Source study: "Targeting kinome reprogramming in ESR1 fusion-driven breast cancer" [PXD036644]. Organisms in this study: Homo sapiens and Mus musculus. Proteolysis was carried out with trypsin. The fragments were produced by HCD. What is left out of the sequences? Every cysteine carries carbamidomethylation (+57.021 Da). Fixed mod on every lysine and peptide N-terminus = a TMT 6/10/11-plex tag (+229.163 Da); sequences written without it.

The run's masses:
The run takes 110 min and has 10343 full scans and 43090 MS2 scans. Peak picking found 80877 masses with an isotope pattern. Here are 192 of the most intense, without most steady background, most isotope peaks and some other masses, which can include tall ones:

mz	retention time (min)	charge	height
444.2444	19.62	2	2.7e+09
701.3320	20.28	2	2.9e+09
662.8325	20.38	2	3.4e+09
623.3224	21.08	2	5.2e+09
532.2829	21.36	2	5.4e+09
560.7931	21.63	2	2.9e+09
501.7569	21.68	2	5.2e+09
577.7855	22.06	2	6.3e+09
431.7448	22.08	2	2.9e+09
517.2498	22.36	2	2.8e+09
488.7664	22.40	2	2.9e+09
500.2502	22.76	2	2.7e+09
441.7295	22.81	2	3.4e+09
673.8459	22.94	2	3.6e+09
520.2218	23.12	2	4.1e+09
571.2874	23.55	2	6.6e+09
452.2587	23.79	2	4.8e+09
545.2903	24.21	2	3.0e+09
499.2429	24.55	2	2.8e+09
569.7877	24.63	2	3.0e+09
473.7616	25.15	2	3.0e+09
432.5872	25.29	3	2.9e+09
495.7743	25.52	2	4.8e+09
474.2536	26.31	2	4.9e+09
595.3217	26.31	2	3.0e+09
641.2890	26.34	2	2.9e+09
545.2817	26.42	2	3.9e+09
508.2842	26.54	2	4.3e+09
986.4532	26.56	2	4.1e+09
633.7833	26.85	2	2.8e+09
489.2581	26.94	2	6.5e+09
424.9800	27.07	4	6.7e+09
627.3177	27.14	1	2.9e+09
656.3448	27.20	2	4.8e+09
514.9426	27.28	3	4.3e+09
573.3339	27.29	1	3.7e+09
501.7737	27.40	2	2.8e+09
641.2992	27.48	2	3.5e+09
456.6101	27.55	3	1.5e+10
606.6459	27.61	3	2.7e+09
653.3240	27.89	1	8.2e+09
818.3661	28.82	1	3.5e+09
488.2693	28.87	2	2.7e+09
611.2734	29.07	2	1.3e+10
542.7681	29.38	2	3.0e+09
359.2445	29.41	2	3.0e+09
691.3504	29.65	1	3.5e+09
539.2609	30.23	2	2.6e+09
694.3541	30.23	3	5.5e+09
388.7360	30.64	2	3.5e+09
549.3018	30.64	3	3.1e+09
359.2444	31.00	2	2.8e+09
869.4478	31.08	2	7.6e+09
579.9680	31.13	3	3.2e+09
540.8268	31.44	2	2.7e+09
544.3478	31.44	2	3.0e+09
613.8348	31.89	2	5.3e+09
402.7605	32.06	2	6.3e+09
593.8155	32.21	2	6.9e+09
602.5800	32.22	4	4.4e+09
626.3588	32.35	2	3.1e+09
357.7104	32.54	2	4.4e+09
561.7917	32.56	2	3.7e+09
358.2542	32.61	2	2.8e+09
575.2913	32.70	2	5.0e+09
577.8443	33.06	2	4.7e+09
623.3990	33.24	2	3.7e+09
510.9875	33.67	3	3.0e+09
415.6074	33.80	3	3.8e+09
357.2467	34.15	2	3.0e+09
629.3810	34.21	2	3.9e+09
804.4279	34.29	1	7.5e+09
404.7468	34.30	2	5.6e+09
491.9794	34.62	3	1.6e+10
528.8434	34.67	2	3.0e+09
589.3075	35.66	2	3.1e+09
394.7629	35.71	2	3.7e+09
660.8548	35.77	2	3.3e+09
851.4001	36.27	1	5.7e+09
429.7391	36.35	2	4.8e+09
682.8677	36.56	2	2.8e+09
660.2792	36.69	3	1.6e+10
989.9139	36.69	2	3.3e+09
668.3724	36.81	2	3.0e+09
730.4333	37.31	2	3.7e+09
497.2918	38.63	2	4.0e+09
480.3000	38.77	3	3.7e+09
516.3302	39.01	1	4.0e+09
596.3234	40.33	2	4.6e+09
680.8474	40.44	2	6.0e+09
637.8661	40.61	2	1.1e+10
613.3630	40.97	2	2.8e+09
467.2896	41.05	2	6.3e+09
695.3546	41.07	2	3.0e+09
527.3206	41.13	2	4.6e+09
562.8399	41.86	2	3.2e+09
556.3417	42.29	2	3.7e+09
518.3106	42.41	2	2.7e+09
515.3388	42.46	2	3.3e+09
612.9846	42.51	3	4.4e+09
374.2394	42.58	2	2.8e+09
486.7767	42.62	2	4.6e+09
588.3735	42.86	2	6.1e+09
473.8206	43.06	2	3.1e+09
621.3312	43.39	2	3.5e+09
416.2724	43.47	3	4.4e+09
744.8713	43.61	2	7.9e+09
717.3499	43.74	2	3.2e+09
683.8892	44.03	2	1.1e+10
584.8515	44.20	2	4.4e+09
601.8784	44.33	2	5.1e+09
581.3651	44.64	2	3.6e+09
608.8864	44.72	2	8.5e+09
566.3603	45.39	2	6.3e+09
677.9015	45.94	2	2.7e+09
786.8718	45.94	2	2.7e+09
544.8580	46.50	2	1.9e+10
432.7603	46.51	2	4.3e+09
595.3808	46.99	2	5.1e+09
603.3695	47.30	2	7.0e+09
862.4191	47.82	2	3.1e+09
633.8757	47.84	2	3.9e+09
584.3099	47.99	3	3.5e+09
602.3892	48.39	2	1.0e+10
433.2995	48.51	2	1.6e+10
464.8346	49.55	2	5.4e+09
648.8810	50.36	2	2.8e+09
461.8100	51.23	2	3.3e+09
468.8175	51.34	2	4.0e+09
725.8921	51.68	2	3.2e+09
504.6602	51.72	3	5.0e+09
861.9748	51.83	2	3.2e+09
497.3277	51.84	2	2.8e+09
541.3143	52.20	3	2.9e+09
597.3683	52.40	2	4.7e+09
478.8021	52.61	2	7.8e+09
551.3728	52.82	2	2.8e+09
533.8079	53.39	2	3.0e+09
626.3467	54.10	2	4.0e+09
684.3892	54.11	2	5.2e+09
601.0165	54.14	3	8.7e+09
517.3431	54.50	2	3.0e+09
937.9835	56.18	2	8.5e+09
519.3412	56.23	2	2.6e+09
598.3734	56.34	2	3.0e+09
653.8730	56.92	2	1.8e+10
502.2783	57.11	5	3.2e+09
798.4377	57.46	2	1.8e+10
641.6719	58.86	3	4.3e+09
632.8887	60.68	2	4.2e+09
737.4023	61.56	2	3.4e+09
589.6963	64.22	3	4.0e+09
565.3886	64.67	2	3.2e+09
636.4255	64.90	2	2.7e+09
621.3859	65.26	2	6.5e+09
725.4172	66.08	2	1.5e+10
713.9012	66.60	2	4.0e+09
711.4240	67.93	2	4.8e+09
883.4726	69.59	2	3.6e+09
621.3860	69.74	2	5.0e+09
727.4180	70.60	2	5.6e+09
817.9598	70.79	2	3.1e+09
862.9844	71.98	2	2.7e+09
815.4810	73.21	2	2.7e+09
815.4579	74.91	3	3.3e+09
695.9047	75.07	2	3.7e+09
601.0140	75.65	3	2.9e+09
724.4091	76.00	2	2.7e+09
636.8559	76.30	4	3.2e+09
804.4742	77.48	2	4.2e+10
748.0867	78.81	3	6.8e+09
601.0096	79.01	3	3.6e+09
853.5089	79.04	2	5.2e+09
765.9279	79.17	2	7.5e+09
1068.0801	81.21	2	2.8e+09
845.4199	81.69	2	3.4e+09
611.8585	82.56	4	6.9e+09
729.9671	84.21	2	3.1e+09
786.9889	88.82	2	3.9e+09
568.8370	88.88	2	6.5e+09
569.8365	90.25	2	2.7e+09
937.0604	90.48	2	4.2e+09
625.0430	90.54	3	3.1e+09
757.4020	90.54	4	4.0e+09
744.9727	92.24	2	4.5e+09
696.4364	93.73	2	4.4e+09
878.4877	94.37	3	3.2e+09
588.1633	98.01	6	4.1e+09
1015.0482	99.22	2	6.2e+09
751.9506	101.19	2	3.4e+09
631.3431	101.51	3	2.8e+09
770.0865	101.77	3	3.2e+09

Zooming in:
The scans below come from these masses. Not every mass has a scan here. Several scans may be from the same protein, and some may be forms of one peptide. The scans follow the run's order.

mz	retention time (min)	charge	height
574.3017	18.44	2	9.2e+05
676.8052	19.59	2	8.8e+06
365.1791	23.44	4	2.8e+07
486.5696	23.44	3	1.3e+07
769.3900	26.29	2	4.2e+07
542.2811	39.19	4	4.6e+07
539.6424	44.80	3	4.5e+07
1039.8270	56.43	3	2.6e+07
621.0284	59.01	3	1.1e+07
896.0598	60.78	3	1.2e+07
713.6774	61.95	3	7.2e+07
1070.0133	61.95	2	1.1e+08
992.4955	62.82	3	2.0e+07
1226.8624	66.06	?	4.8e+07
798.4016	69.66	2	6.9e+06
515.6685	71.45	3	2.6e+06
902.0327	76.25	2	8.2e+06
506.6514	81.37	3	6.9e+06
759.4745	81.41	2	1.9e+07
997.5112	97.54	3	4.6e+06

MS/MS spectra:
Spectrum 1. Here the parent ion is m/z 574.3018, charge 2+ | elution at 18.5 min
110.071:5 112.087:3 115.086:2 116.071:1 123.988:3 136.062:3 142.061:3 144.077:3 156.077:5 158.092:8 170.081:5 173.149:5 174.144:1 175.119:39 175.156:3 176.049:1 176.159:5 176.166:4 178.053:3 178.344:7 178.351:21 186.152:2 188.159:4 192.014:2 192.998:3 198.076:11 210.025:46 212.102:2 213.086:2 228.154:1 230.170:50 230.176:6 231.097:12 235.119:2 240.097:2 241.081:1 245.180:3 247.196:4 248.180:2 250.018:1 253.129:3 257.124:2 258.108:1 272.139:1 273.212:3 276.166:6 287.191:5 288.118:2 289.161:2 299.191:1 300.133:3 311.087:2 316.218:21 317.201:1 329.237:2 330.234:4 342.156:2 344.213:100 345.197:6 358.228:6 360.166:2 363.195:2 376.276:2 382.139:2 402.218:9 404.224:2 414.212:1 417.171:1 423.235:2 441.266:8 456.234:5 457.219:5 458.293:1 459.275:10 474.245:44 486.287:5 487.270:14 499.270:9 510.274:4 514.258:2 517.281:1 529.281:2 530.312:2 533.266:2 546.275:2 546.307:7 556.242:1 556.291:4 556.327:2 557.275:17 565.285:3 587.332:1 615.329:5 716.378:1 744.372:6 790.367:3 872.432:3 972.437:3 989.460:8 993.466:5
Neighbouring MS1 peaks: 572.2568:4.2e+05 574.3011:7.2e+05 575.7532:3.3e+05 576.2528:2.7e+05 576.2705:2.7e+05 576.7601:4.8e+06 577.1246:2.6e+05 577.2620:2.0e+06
Proposed sequence: QQEEQTR
ID confidence: highly likely
Competing matches: none in contention
Fragment annotation:
  175.119 y1
  276.166 y2
  404.224 y3
  533.266 y4
  790.367 y6
  358.228 b1
  486.287 b2
  615.329 b3
  744.372 b4
  872.432 b5
  158.092 y1-NH3
  330.234 a1
  458.293 a2
  587.332 a3
  716.378 a4
  112.087 R-NH3 immonium
  230.170 tag ion

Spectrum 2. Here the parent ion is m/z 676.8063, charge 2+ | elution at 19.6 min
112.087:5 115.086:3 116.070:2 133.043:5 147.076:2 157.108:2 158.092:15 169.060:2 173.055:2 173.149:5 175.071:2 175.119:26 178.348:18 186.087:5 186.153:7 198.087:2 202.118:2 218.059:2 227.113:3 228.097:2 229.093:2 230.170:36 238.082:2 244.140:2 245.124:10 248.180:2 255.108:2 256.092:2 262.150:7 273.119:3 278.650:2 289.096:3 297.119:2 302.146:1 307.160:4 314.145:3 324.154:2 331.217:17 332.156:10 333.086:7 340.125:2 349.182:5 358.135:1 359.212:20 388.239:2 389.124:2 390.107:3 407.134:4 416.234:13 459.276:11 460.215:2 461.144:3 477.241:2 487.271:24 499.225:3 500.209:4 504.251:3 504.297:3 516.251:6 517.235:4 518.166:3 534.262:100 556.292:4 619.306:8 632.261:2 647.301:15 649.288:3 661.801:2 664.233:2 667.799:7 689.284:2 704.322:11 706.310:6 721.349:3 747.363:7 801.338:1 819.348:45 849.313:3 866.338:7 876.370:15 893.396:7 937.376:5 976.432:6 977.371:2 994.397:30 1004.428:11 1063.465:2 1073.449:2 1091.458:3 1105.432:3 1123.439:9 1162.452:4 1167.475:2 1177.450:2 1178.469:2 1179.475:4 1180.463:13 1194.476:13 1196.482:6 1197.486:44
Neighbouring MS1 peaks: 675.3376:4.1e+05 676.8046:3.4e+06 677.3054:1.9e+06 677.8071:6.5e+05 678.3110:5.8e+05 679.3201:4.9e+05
Proposed sequence: EGACGDGQSSR
ID confidence: almost certain
Competing matches: none in contention
Fragment annotation:
  175.119 y1
  262.150 y2
  349.182 y3
  477.241 y4
  534.262 y5
  649.288 y6
  706.310 y7
  866.338 y8
  937.376 y9
  994.397 y10
  359.212 b1
  416.234 b2
  487.271 b3
  647.301 b4
  704.322 b5
  819.348 b6
  876.370 b7
  1004.428 b8
  1091.458 b9
  157.108 y1-H2O
  158.092 y1-NH3
  244.140 y2-H2O
  245.124 y2-NH3
  332.156 y3-NH3
  460.215 y4-NH3
  516.251 y5-H2O
  517.235 y5-NH3
  632.261 y6-NH3
  689.284 y7-NH3
  849.313 y8-NH3
  977.371 y10-NH3
  801.338 b6-H2O
  1073.449 b9-H2O
  331.217 a1
  388.239 a2
  459.276 a3
  619.306 a4
  976.432 a8
  1063.465 a9
  667.799 prec-H2O 2+
  147.076 int SS-CO
  173.055 int GD
  175.071 int SS
  186.087 int GQ
  218.059 int CG
  255.108 int GQS-H2O
  273.119 int GQS
  289.096 int GAC
  333.086 int CGD
  358.135 int GDGQ
  390.107 int CGDG
  112.087 R-NH3 immonium
  133.043 C(cam) immonium
  230.170 tag ion

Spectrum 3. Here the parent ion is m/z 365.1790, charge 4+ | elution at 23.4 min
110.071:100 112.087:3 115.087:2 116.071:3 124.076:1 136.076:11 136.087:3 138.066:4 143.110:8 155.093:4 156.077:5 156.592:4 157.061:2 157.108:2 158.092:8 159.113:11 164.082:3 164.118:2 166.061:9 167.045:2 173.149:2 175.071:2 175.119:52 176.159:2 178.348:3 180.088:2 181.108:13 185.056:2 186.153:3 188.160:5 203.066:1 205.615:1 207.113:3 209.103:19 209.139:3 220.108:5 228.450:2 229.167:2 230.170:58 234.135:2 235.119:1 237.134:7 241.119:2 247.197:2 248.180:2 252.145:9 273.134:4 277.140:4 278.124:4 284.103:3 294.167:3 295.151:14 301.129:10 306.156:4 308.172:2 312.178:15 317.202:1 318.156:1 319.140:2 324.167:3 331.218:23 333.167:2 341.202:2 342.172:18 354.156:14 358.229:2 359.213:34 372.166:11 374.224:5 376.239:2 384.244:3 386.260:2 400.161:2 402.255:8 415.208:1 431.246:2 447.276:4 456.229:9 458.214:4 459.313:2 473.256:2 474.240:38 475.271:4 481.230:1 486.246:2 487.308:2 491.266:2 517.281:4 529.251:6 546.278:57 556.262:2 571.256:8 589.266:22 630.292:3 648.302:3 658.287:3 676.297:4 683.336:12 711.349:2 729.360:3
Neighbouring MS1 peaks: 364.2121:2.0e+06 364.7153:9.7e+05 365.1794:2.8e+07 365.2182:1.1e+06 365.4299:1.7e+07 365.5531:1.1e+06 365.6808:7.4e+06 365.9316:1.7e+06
Proposed sequence: EDDSVHAYHR
ID confidence: almost certain
Competing matches: none in contention
Fragment annotation:
  175.119 y1
  312.178 y2
  156.592 y2 2+
  546.278 y4
  683.336 y5
  342.172 y5 2+
  228.450 y5 3+
  359.213 b1
  474.240 b2
  589.266 b3
  676.297 b4
  157.108 y1-H2O
  158.092 y1-NH3
  294.167 y2-H2O
  295.151 y2-NH3
  458.214 y3-NH3
  529.251 y4-NH3
  456.229 b2-H2O
  571.256 b3-H2O
  658.287 b4-H2O
  331.218 a1
  648.302 a4
  175.071 int DS-CO
  181.108 int HA-CO
  185.056 int DS-H2O
  203.066 int DS
  209.103 int HA
  209.139 int VH-CO
  237.134 int VH
  273.134 int YH-CO
  301.129 int YH
  306.156 int SVH-H2O
  308.172 int VHA
  324.167 int SVH
  372.166 int HAY
  110.071 H immonium
  112.087 R-NH3 immonium
  136.076 Y immonium
  230.170 tag ion

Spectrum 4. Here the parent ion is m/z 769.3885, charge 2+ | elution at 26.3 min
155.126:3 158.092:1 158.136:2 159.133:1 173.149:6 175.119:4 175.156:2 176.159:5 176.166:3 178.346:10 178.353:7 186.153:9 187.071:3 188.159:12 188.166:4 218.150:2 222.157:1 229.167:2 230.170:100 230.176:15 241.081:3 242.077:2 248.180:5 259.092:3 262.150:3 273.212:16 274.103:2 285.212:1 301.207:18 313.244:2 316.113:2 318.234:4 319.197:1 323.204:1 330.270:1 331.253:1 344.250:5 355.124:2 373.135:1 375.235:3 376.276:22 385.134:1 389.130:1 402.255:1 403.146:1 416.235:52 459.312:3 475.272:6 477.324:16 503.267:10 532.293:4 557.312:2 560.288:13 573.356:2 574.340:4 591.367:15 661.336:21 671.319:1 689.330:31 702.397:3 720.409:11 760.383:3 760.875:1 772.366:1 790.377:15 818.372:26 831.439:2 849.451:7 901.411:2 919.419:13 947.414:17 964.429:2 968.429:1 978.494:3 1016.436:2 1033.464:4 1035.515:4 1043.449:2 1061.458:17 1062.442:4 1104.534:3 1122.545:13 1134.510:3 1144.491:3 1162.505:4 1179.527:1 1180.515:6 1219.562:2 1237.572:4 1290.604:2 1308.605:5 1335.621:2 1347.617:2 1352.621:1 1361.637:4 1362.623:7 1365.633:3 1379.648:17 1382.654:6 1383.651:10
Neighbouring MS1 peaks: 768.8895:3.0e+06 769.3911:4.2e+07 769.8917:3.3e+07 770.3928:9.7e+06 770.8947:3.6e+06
Proposed sequence: ADSGEEENTK
ID confidence: almost certain
Competing matches: none in contention
Fragment annotation:
  376.276 y1
  477.324 y2
  591.367 y3
  720.409 y4
  849.451 y5
  978.494 y6
  1035.515 y7
  1122.545 y8
  1237.572 y9
  301.207 b1
  416.235 b2
  503.267 b3
  560.288 b4
  689.330 b5
  818.372 b6
  947.414 b7
  1061.458 b8
  1162.505 b9
  459.312 y2-H2O
  573.356 y3-H2O
  574.340 y3-NH3
  702.397 y4-H2O
  831.439 y5-H2O
  1104.534 y8-H2O
  1219.562 y9-H2O
  671.319 b5-H2O
  1043.449 b8-H2O
  1144.491 b9-H2O
  273.212 a1
  475.272 a3
  532.293 a4
  661.336 a5
  790.377 a6
  919.419 a7
  1033.464 a8
  1134.510 a9
  760.383 prec-H2O 2+
  760.875 prec-NH3 2+
  187.071 int GE
  241.081 int EE-H2O
  259.092 int EE
  274.103 int SGE
  316.113 int GEE
  355.124 int EEN-H2O
  373.135 int EEN
  389.130 int DSGE
  403.146 int SGEE
  230.170 tag ion

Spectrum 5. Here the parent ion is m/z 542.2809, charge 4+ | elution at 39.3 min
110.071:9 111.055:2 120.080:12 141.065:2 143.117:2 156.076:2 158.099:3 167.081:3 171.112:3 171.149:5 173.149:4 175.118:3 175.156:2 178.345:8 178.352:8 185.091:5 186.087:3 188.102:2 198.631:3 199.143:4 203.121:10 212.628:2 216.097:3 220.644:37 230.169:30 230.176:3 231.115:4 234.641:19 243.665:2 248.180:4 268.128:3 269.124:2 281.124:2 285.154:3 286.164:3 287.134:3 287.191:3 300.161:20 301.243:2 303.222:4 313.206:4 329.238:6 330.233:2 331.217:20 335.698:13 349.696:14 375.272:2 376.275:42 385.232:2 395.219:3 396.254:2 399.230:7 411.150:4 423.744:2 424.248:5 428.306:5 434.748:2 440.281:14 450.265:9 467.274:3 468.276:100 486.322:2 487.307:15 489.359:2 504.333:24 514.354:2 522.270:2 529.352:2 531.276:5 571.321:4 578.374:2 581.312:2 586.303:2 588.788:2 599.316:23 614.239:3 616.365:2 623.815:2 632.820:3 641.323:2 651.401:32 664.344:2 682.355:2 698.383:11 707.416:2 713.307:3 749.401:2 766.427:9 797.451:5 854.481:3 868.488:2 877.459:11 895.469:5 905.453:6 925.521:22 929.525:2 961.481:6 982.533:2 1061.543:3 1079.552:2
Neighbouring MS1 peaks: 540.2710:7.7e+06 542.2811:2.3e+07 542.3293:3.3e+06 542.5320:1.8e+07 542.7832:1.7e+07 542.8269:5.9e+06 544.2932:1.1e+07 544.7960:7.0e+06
Proposed sequence: not identified

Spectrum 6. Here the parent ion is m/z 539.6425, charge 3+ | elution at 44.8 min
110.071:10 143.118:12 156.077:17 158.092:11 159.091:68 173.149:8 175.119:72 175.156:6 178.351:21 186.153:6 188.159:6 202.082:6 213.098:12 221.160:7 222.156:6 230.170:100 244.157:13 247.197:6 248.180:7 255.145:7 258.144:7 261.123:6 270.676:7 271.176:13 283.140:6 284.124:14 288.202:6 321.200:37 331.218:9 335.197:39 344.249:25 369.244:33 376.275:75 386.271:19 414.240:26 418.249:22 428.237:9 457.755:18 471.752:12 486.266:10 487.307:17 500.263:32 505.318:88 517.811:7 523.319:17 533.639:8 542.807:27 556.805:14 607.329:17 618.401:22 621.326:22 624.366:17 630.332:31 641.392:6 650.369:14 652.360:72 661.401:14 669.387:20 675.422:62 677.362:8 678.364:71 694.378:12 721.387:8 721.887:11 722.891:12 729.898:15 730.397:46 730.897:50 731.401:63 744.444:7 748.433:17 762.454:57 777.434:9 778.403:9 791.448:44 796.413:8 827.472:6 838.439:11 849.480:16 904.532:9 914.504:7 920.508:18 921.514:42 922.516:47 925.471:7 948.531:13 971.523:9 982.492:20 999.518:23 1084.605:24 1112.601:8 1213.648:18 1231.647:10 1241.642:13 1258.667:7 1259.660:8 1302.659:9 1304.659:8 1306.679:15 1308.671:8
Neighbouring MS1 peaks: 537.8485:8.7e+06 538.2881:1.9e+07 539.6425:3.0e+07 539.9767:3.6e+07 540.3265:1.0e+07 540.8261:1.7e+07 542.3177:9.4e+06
Proposed sequence: RPGEWSGLEK
ID confidence: almost certain
Competing matches: none in contention
Fragment annotation:
  376.275 y1
  505.318 y2
  618.401 y3
  675.422 y4
  762.454 y5
  948.531 y6
  1231.647 y9
  386.271 b1
  270.676 b3 2+
  669.387 b4
  335.197 b4 2+
  428.237 b5 2+
  471.752 b6 2+
  999.518 b7
  500.263 b7 2+
  1112.601 b8
  556.805 b8 2+
  1241.642 b9
  621.326 b9 2+
  487.307 y2-H2O
  244.157 y2-H2O 2+
  744.444 y5-H2O
  1213.648 y9-H2O
  607.329 y9-H2O 2+
  523.319 b3-NH3
  652.360 b4-NH3
  838.439 b5-NH3
  925.471 b6-NH3
  982.492 b7-NH3
  641.392 a4
  971.523 a7
  1084.605 a8
  533.639 prec-H2O 3+
  258.144 int SGL
  284.124 int PGE
  159.091 W immonium
  230.170 tag ion
Likely co-fragmented peptide: TSPYILR (2+, m/z 539.83): y1 175.119, y2 288.202, b2 418.249, y5 661.401, b4 678.364, y6 748.433, b5 791.448, b6 904.532

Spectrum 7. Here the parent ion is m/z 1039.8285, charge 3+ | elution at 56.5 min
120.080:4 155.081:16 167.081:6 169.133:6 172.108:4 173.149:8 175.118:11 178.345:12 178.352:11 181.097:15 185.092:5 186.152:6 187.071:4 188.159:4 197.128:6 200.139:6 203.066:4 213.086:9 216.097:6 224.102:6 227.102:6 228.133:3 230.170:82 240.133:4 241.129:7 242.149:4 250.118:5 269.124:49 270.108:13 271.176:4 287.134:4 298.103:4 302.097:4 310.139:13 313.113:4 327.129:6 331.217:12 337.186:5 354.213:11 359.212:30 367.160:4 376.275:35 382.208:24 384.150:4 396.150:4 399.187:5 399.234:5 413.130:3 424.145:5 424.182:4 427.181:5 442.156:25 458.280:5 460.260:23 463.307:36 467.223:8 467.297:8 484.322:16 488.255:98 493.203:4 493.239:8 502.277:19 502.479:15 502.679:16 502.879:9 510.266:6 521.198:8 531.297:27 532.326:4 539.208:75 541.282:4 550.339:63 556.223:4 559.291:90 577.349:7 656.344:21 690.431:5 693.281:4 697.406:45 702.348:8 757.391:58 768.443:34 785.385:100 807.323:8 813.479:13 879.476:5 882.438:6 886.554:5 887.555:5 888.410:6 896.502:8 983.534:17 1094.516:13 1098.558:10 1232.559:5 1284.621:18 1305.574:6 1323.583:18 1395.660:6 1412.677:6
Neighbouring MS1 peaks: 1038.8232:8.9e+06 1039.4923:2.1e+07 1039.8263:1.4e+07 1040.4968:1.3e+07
Proposed sequence: EEAPEPPDGGDPGNLQGEDSQAFSSK with an M+1 precursor
ID confidence: almost certain
Competing matches: none in contention
Fragment annotation:
  376.275 y1
  463.307 y2
  550.339 y3
  697.406 y4
  768.443 y5
  896.502 y6
  983.534 y7
  1098.558 y8
  1284.621 y10
  1412.677 y11
  359.212 b1
  488.255 b2
  559.291 b3
  656.344 b4
  785.385 b5
  882.438 b6
  1094.516 b8
  1323.583 b11
  532.326 y3-H2O
  879.476 y6-NH3
  1395.660 y11-NH3
  541.282 b3-H2O
  1305.574 b11-H2O
  331.217 a1
  460.260 a2
  531.297 a3
  757.391 a5
  155.081 int PG
  185.092 int PD-CO
  187.071 int GE
  200.139 int NL-CO
  203.066 int DS
  213.086 int PD
  216.097 int SQ
  227.102 int PE
  228.133 int NL
  242.149 int LQ
  269.124 int PGN
  270.108 int PDG
  287.134 int SQA
  302.097 int GED
  310.139 int PPD
  327.129 int PDGG
  367.160 int PPDG
  382.208 int PGNL
  384.150 int DPGN
  424.182 int PPDGG
  427.181 int EAPE
  442.156 int PDGGD
  510.266 int PGNLQ
  539.208 int PPDGGD
  120.080 F immonium
  230.170 tag ion

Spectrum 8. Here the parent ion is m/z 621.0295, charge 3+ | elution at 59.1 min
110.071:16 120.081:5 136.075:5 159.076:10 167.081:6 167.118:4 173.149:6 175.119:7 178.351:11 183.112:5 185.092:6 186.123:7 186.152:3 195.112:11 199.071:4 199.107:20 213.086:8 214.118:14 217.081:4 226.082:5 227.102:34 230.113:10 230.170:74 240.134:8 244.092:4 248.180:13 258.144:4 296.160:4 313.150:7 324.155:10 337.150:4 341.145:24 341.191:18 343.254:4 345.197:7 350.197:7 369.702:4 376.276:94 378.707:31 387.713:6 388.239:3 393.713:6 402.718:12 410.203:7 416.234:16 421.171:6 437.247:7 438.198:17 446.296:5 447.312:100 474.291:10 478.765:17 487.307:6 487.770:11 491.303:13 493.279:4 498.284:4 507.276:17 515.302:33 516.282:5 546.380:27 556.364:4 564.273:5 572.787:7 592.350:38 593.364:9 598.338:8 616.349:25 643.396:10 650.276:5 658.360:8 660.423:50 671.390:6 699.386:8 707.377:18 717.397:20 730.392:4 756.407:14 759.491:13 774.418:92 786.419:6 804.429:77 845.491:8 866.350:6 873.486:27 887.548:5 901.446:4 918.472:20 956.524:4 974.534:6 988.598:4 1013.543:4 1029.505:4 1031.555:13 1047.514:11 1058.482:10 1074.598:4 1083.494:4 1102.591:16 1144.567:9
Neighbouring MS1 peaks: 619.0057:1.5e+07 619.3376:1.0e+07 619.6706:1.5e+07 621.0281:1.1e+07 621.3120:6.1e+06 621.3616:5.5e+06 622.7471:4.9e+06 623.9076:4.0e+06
Proposed sequence: DAVTTGVTGAVNVAK
ID confidence: almost certain
Competing matches: none in contention
Fragment annotation:
  376.276 y1
  447.312 y2
  546.380 y3
  660.423 y4
  759.491 y5
  887.548 y7
  988.598 y8
  345.197 b1
  416.234 b2
  515.302 b3
  616.349 b4
  717.397 b5
  774.418 b6
  873.486 b7
  974.534 b8
  1031.555 b9
  1102.591 b10
  643.396 y4-NH3
  598.338 b4-H2O
  699.386 b5-H2O
  756.407 b6-H2O
  956.524 b8-H2O
  1013.543 b9-H2O
  388.239 a2
  487.307 a3
  845.491 a7
  1074.598 a10
  159.076 int TG
  186.123 int VN-CO
  214.118 int VN
  230.113 int TGA
  240.134 int TGV-H2O
  258.144 int TGV
  230.170 tag ion

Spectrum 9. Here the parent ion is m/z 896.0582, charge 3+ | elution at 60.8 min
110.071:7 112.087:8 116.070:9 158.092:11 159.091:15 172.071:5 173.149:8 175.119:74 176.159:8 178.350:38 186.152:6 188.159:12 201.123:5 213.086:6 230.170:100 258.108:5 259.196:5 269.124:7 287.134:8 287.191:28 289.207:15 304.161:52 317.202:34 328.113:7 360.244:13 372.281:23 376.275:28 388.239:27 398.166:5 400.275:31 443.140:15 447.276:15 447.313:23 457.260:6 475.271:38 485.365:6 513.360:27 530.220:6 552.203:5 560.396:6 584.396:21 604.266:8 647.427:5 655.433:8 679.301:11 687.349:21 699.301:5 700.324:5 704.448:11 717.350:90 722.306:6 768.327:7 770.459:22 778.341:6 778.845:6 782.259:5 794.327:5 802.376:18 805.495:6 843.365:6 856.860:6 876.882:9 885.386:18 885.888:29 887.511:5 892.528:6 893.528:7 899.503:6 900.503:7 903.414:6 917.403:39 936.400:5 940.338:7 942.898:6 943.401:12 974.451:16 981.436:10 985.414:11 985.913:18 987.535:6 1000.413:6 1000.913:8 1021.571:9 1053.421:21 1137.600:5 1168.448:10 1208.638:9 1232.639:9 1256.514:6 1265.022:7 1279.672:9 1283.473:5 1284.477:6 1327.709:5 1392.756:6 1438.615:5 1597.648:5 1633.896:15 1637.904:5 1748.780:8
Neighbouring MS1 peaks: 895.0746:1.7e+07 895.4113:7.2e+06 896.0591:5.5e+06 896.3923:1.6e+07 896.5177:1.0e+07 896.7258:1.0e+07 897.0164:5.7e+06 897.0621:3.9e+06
Proposed sequence: SASPDDDLGSSNWEAADLGNEER plus a sodium ion in place of a proton (+21.982 Da), site not determined
ID confidence: highly likely
Competing matches: none in contention
Fragment annotation:
  175.119 y1
  304.161 y2
  604.266 y5
  717.350 y6
  903.414 y8
  974.451 y9
  885.386 y16 2+
  942.898 y17 2+
  1000.413 y18 2+
  317.202 b1
  388.239 b2
  475.271 b3
  687.349 b5
  802.376 b6
  917.403 b7
  158.092 y1-NH3
  287.134 y2-NH3
  530.220 y4-NH3
  700.324 y6-NH3
  457.260 b3-H2O
  289.207 a1
  360.244 a2
  447.276 a3
  258.108 int AAD
  328.113 int PDD
  443.140 int PDDD
  112.087 R-NH3 immonium
  159.091 W immonium
  230.170 tag ion
  885.888 y16 2+ iso1
  943.401 y17 2+ iso1
  1000.913 y18 2+ iso1

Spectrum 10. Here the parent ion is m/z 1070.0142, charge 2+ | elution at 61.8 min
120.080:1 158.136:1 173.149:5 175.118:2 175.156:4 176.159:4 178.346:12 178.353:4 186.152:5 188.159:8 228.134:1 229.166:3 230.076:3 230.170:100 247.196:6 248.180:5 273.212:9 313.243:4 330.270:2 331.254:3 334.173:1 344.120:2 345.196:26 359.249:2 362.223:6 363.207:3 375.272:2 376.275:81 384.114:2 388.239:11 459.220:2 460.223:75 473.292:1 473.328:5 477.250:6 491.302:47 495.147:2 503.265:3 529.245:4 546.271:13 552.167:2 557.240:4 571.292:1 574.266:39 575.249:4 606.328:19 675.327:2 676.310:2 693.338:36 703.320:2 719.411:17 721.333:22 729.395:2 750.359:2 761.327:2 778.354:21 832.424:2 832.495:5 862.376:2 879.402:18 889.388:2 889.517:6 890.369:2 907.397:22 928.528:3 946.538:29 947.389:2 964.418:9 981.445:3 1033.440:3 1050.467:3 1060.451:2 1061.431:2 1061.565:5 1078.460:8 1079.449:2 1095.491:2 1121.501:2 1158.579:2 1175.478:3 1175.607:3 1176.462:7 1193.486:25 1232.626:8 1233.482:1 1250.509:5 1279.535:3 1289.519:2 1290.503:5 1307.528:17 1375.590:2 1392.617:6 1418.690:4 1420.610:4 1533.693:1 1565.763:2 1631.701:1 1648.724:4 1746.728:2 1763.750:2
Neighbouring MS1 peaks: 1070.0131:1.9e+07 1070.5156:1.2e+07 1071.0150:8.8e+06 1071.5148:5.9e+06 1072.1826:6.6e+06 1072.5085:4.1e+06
Proposed sequence: DDNFGEGNDGGILDDK
ID confidence: almost certain
Competing matches: none in contention
Fragment annotation:
  376.275 y1
  491.302 y2
  606.328 y3
  719.411 y4
  832.495 y5
  889.517 y6
  946.538 y7
  1061.565 y8
  1175.607 y9
  1232.626 y10
  1418.690 y12
  1565.763 y13
  345.196 b1
  460.223 b2
  574.266 b3
  721.333 b4
  778.354 b5
  907.397 b6
  964.418 b7
  1078.460 b8
  1193.486 b9
  1250.509 b10
  1307.528 b11
  1420.610 b12
  1533.693 b13
  1648.724 b14
  1763.750 b15
  359.249 y1-NH3
  473.292 y2-H2O
  928.528 y7-H2O
  1158.579 y9-NH3
  557.240 b3-NH3
  703.320 b4-H2O
  761.327 b5-NH3
  889.388 b6-H2O
  890.369 b6-NH3
  947.389 b7-NH3
  1060.451 b8-H2O
  1061.431 b8-NH3
  1175.478 b9-H2O
  1176.462 b9-NH3
  1233.482 b10-NH3
  1289.519 b11-H2O
  1290.503 b11-NH3
  1631.701 b14-NH3
  1746.728 b15-NH3
  546.271 a3
  693.338 a4
  750.359 a5
  879.402 a6
  1050.467 a8
  1279.535 a11
  1392.617 a12
  228.134 int GGI
  230.076 int DN
  344.120 int GNDG
  120.080 F immonium
  230.170 tag ion

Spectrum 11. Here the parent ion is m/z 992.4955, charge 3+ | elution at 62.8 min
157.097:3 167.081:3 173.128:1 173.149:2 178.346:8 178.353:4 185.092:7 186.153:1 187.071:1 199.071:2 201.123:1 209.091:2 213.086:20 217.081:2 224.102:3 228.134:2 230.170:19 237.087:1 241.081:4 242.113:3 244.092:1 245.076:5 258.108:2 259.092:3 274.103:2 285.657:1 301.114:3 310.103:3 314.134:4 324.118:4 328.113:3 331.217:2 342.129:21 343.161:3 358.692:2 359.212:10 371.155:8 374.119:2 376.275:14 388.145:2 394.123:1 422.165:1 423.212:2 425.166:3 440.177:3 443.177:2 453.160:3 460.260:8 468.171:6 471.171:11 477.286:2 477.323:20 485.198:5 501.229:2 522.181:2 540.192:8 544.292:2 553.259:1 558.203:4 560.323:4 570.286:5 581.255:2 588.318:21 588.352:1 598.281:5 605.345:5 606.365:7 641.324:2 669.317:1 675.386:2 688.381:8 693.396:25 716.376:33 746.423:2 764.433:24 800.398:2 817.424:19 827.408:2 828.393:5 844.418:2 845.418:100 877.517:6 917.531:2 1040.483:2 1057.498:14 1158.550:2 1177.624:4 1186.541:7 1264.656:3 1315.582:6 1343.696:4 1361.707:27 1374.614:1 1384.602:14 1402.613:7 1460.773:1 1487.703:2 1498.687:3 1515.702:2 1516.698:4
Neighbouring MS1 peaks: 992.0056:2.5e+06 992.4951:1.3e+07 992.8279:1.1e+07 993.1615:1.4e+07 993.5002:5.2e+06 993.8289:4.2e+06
Proposed sequence: ETQQEPDEESLVPSGENLASETK
ID confidence: almost certain
Competing matches: none in contention
Fragment annotation:
  376.275 y1
  477.323 y2
  606.365 y3
  693.396 y4
  764.433 y5
  877.517 y6
  1177.624 y9
  1264.656 y10
  1361.707 y11
  1460.773 y12
  359.212 b1
  460.260 b2
  588.318 b3
  716.376 b4
  845.418 b5
  1057.498 b7
  1186.541 b8
  1315.582 b9
  1402.613 b10
  1515.702 b11
  588.352 y3-H2O
  675.386 y4-H2O
  746.423 y5-H2O
  1343.696 y11-H2O
  827.408 b5-H2O
  828.393 b5-NH3
  1384.602 b10-H2O
  331.217 a1
  560.323 a3
  688.381 a4
  817.424 a5
  1158.550 a8
  1374.614 a10
  1487.703 a11
  157.097 int PS-CO
  167.081 int PS-H2O
  173.128 int SL-CO
  185.092 int PS
  187.071 int GE
  199.071 int ES-H2O
  201.123 int SL
  213.086 int PD
  217.081 int ES
  224.102 int PSG-H2O
  228.134 int NL
  241.081 int EE-H2O
  242.113 int PSG
  244.092 int EN
  245.076 int DE
  258.108 int QE
  259.092 int EE
  274.103 int SGE
  301.114 int GEN
  324.118 int EPD-H2O
  342.129 int EPD
  371.155 int PSGE
  374.119 int DEE
  388.145 int SGEN
  471.171 int EPDE
  485.198 int PSGEN
  558.203 int PDEES
  598.281 int PSGENL
  230.170 tag ion

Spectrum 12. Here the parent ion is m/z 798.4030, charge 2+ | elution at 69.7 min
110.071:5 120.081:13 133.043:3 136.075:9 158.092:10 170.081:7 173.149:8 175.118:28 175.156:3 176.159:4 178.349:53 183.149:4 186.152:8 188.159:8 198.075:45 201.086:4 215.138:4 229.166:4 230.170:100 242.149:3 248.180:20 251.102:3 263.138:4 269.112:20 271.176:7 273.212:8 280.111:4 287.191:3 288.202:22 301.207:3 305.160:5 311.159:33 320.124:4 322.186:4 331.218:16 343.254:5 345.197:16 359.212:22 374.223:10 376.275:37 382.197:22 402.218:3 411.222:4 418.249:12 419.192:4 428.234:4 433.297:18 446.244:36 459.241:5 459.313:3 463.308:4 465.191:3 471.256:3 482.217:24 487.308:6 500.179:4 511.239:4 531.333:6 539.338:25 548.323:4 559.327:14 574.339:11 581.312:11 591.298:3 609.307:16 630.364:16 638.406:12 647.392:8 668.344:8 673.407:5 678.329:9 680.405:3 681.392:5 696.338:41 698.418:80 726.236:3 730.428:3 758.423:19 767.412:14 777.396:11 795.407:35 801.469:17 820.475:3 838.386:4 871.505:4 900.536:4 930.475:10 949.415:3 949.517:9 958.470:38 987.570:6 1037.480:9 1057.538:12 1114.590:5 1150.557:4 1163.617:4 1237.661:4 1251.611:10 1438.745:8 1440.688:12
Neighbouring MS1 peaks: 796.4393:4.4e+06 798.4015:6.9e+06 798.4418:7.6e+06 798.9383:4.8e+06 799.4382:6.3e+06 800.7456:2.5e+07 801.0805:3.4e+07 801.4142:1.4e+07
Proposed sequence: DTLAQLQDCFR
ID confidence: almost certain
Competing matches: none in contention
Fragment annotation:
  175.118 y1
  322.186 y2
  482.217 y3
  838.386 y6
  1037.480 y8
  1150.557 y9
  1251.611 y10
  345.197 b1
  446.244 b2
  559.327 b3
  630.364 b4
  758.423 b5
  871.505 b6
  1114.590 b8
  158.092 y1-NH3
  305.160 y2-NH3
  465.191 y3-NH3
  949.415 y7-NH3
  428.234 b2-H2O
  418.249 a2
  531.333 a3
  730.428 a5
  120.081 F immonium
  133.043 C(cam) immonium
  230.170 tag ion
Likely co-fragmented peptide: ESYSVYVYK (2+, m/z 798.44): y1 376.275, y2 539.338, b3 609.307, y3 638.406, b4 696.338, b5 795.407, y4 801.469, y5 900.536, b6 958.470, y6 987.570, b7 1057.538, y8 1237.661

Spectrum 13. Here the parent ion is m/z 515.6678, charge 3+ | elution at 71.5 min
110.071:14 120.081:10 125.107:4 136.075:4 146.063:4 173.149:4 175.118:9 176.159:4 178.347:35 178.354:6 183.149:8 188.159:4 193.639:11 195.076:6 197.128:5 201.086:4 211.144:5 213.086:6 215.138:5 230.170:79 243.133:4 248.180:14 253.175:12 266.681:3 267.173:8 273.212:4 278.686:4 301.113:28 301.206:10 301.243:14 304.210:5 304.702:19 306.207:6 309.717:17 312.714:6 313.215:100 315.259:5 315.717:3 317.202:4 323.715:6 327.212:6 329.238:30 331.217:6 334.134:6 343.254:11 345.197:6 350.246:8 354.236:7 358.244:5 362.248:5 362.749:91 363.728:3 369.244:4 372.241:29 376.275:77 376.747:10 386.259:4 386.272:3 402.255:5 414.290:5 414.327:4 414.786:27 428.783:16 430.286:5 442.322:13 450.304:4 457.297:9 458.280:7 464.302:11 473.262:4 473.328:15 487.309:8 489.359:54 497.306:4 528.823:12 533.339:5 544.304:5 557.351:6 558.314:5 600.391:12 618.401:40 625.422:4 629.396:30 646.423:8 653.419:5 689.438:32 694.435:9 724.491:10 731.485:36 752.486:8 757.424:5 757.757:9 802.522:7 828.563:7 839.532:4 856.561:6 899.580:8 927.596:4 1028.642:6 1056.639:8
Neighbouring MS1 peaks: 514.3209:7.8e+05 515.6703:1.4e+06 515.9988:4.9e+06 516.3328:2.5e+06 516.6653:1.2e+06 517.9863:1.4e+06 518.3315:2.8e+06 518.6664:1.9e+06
Proposed sequence: RFIPLAELK
ID confidence: almost certain
Competing matches: none in contention
Fragment annotation:
  376.275 y1
  489.359 y2
  618.401 y3
  689.438 y4
  802.522 y5
  899.580 y6
  386.272 b1
  193.639 b1 2+
  533.339 b2
  267.173 b2 2+
  646.423 b3
  323.715 b3 2+
  372.241 b4 2+
  856.561 b5
  428.783 b5 2+
  927.596 b6
  464.302 b6 2+
  1056.639 b7
  528.823 b7 2+
  600.391 y3-H2O
  629.396 b3-NH3
  363.728 b4-NH3 2+
  839.532 b5-NH3
  828.563 a5
  1028.642 a7
  120.081 F immonium
  230.170 tag ion

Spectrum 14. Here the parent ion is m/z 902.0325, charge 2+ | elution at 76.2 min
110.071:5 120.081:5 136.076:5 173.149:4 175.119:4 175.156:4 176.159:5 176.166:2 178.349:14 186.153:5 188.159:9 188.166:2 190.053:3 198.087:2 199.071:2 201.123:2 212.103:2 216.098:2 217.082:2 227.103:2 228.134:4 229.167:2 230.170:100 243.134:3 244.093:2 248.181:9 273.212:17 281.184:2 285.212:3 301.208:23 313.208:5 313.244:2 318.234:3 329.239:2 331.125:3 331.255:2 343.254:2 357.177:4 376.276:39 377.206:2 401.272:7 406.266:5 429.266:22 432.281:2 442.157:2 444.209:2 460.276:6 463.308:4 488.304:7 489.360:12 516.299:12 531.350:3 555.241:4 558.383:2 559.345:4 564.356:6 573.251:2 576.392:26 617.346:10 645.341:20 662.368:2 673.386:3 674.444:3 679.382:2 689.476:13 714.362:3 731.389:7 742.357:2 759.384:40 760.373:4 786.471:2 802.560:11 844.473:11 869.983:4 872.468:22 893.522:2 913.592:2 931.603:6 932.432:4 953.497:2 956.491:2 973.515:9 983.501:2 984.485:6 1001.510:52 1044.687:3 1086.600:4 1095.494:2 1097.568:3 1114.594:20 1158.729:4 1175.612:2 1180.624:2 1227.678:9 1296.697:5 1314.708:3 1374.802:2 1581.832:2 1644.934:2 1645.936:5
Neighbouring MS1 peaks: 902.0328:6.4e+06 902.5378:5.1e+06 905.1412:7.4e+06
Proposed sequence: AQSENLELLSLK
ID confidence: almost certain
Competing matches: none in contention
Fragment annotation:
  376.276 y1
  489.360 y2
  576.392 y3
  689.476 y4
  802.560 y5
  931.603 y6
  1044.687 y7
  1158.729 y8
  1374.802 y10
  301.208 b1
  429.266 b2
  516.299 b3
  645.341 b4
  759.384 b5
  872.468 b6
  1001.510 b7
  1114.594 b8
  1227.678 b9
  1314.708 b10
  558.383 y3-H2O
  913.592 y6-H2O
  742.357 b5-NH3
  983.501 b7-H2O
  984.485 b7-NH3
  1097.568 b8-NH3
  1296.697 b10-H2O
  273.212 a1
  401.272 a2
  488.304 a3
  617.346 a4
  731.389 a5
  844.473 a6
  973.515 a7
  1086.600 a8
  893.522 prec-NH3 2+
  198.087 int QS-H2O
  199.071 int SE-H2O
  201.123 int LS
  216.098 int QS
  217.082 int SE
  228.134 int NL
  243.134 int LE
  244.093 int EN
  331.125 int SEN
  357.177 int ENL
  444.209 int SENL
  230.170 tag ion

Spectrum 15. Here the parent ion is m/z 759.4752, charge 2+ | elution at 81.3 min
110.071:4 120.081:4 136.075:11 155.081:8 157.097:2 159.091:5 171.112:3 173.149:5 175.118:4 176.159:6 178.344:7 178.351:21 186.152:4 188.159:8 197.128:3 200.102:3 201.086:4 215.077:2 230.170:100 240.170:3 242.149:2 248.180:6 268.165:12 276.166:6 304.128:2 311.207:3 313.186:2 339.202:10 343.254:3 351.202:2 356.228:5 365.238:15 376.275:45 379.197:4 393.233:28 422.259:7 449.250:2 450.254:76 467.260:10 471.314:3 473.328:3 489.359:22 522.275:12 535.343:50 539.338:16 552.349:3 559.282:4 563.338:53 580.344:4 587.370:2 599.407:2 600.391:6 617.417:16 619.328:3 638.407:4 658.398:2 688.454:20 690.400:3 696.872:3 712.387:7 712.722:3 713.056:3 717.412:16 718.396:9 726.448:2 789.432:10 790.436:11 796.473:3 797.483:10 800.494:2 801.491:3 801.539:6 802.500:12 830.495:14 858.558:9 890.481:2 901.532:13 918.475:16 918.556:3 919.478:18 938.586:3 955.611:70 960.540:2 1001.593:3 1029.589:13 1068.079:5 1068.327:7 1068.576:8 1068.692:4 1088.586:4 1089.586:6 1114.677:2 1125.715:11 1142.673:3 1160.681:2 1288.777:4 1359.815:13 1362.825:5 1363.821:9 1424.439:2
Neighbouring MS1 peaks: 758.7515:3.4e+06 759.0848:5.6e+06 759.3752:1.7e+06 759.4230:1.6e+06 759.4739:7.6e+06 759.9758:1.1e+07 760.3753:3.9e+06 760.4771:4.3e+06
Proposed sequence: YGLPGLAQLK
ID confidence: almost certain
Competing matches: none in contention
Fragment annotation:
  376.275 y1
  489.359 y2
  617.417 y3
  688.454 y4
  801.539 y5
  858.558 y6
  955.611 y7
  1068.692 y8
  1125.715 y9
  393.233 b1
  450.254 b2
  563.338 b3
  717.412 b5
  830.495 b6
  901.532 b7
  1029.589 b8
  1142.673 b9
  599.407 y3-H2O
  600.391 y3-NH3
  938.586 y7-NH3
  365.238 a1
  422.259 a2
  535.343 a3
  802.500 a6
  1001.593 a8
  1114.677 a9
  155.081 int PG
  171.112 int GL
  200.102 int AQ
  242.149 int QL
  268.165 int GLP
  313.186 int LAQ
  339.202 int PGLA
  467.260 int PGLAQ
  580.344 int PGLAQL
  136.075 Y immonium
  230.170 tag ion
Likely co-fragmented peptide: YEPVAEIGVGAYGTVYK (3+, m/z 758.75): b2 522.275, y2 539.338, b3 619.328, y3 638.407, b4 718.396, b5 789.432, y5 796.473, b6 918.475, b8 1088.586

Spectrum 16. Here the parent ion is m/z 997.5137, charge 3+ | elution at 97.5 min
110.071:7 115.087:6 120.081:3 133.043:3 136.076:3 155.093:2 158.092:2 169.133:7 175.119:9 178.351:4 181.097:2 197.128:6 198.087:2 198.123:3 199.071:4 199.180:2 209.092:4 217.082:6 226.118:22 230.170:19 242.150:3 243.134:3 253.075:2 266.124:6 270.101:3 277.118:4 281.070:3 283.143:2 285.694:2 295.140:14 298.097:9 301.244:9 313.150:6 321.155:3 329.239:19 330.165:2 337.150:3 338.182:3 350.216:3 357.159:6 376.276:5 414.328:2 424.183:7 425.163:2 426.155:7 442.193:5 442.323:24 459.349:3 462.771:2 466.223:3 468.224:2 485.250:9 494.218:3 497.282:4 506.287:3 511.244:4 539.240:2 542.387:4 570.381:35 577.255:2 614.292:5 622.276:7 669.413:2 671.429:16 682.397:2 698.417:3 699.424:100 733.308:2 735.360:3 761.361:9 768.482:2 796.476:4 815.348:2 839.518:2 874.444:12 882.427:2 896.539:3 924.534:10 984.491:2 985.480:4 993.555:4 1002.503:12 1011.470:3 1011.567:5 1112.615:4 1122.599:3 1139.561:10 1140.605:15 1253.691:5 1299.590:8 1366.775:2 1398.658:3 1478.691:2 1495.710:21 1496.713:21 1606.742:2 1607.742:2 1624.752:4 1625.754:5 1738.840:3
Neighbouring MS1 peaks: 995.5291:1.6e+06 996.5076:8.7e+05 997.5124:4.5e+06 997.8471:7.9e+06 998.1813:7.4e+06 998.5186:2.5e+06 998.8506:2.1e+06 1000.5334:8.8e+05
Proposed sequence: VIQEPQSELLEPVCHQLFEFYR
ID confidence: almost certain
Competing matches: none in contention
Fragment annotation:
  175.119 y1
  338.182 y2
  485.250 y3
  614.292 y4
  761.361 y5
  874.444 y6
  1002.503 y7
  1139.561 y8
  1299.590 y9
  1398.658 y10
  1495.710 y11
  1624.752 y12
  329.239 b1
  442.323 b2
  570.381 b3
  699.424 b4
  796.476 b5
  924.534 b6
  1011.567 b7
  1140.605 b8
  1253.691 b9
  1366.775 b10
  158.092 y1-NH3
  321.155 y2-NH3
  468.224 y3-NH3
  984.491 y7-H2O
  985.480 y7-NH3
  1478.691 y11-NH3
  1606.742 y12-H2O
  1607.742 y12-NH3
  682.397 b4-NH3
  993.555 b7-H2O
  1122.599 b8-H2O
  301.244 a1
  414.328 a2
  542.387 a3
  671.429 a4
  768.482 a5
  896.539 a6
  1112.615 a8
  169.133 int PV-CO
  197.128 int PV
  198.123 int PQ-CO
  199.071 int SE-H2O
  217.082 int SE
  226.118 int PQ
  242.150 int IQ
  243.134 int EL
  266.124 int HQ
  270.101 int CH-CO
  277.118 int FE
  295.140 int PQS-H2O
  298.097 int CH
  313.150 int PQS
  330.165 int SEL
  357.159 int PVC
  424.183 int FEF
  426.155 int CHQ
  442.193 int EPQS
  494.218 int PVCH
  539.240 int CHQL
  622.276 int PVCHQ
  735.360 int PVCHQL
  110.071 H immonium
  120.081 F immonium
  133.043 C(cam) immonium
  136.076 Y immonium
  230.170 tag ion
  1496.713 y11 iso1
  1625.754 y12 iso1

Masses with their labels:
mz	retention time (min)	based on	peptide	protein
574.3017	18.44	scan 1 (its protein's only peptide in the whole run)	QQEEQTR	CEP55 (rests on one peptide)
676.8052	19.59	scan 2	EGACGDGQSSR	TACC2
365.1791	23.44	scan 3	EDDSVHAYHR	ENDOG
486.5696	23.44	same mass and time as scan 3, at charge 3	EDDSVHAYHR	ENDOG
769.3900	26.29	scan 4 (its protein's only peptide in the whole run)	ADSGEEENTK	PBDC1 (rests on one peptide)
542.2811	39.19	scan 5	unknown	-
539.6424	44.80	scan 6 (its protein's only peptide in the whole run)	RPGEWSGLEK	USP24 (rests on one peptide)
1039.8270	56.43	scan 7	EEAPEPPDGGDPGNLQGEDSQAFSSK with an M+1 precursor	TACC2
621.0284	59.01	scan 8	DAVTTGVTGAVNVAK	PLIN4
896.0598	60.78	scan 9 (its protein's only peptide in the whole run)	SASPDDDLGSSNWEAADLGNEER and a sodium ion in place of a proton (+21.982 Da), position not fixed by the fragments	SMAP (rests on one peptide)
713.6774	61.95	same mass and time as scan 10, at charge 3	DDNFGEGNDGGILDDK	RAD21
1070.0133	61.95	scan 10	DDNFGEGNDGGILDDK	RAD21
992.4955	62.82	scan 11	ETQQEPDEESLVPSGENLASETK	TACC2
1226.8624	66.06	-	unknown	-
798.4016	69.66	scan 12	DTLAQLQDCFR	PLIN4
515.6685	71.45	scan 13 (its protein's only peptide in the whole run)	RFIPLAELK	THYN1 (rests on one peptide)
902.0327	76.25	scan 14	AQSENLELLSLK	HYCC1
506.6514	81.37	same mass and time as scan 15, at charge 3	YGLPGLAQLK	ENDOG
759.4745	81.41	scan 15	YGLPGLAQLK	ENDOG
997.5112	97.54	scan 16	VIQEPQSELLEPVCHQLFEFYR	HYCC1

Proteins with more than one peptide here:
- Scans 2, 7 and 11: 3 peptides of Transforming acidic coiled-coil-containing protein 2 (TACC2, O95359, Homo sapiens). These scans cover residues 580-605, 950-960 and 2152-2174 of its 2948 residues.
- Scans 3 and 15: 2 peptides of Endonuclease G, mitochondrial (ENDOG, Q14249, Homo sapiens). These scans cover residues 67-76 and 117-126 of its 297 residues.
- Scans 8 and 12: 2 peptides of Perilipin-4 (PLIN4, Q96Q06, Homo sapiens). These scans cover residues 962-976 and 1223-1233 of its 1371 residues.
- Scans 14 and 16: 2 peptides of Hyccin (HYCC1, Q9BYI3, Homo sapiens). These scans cover residues 44-65 and 413-424 of its 521 residues.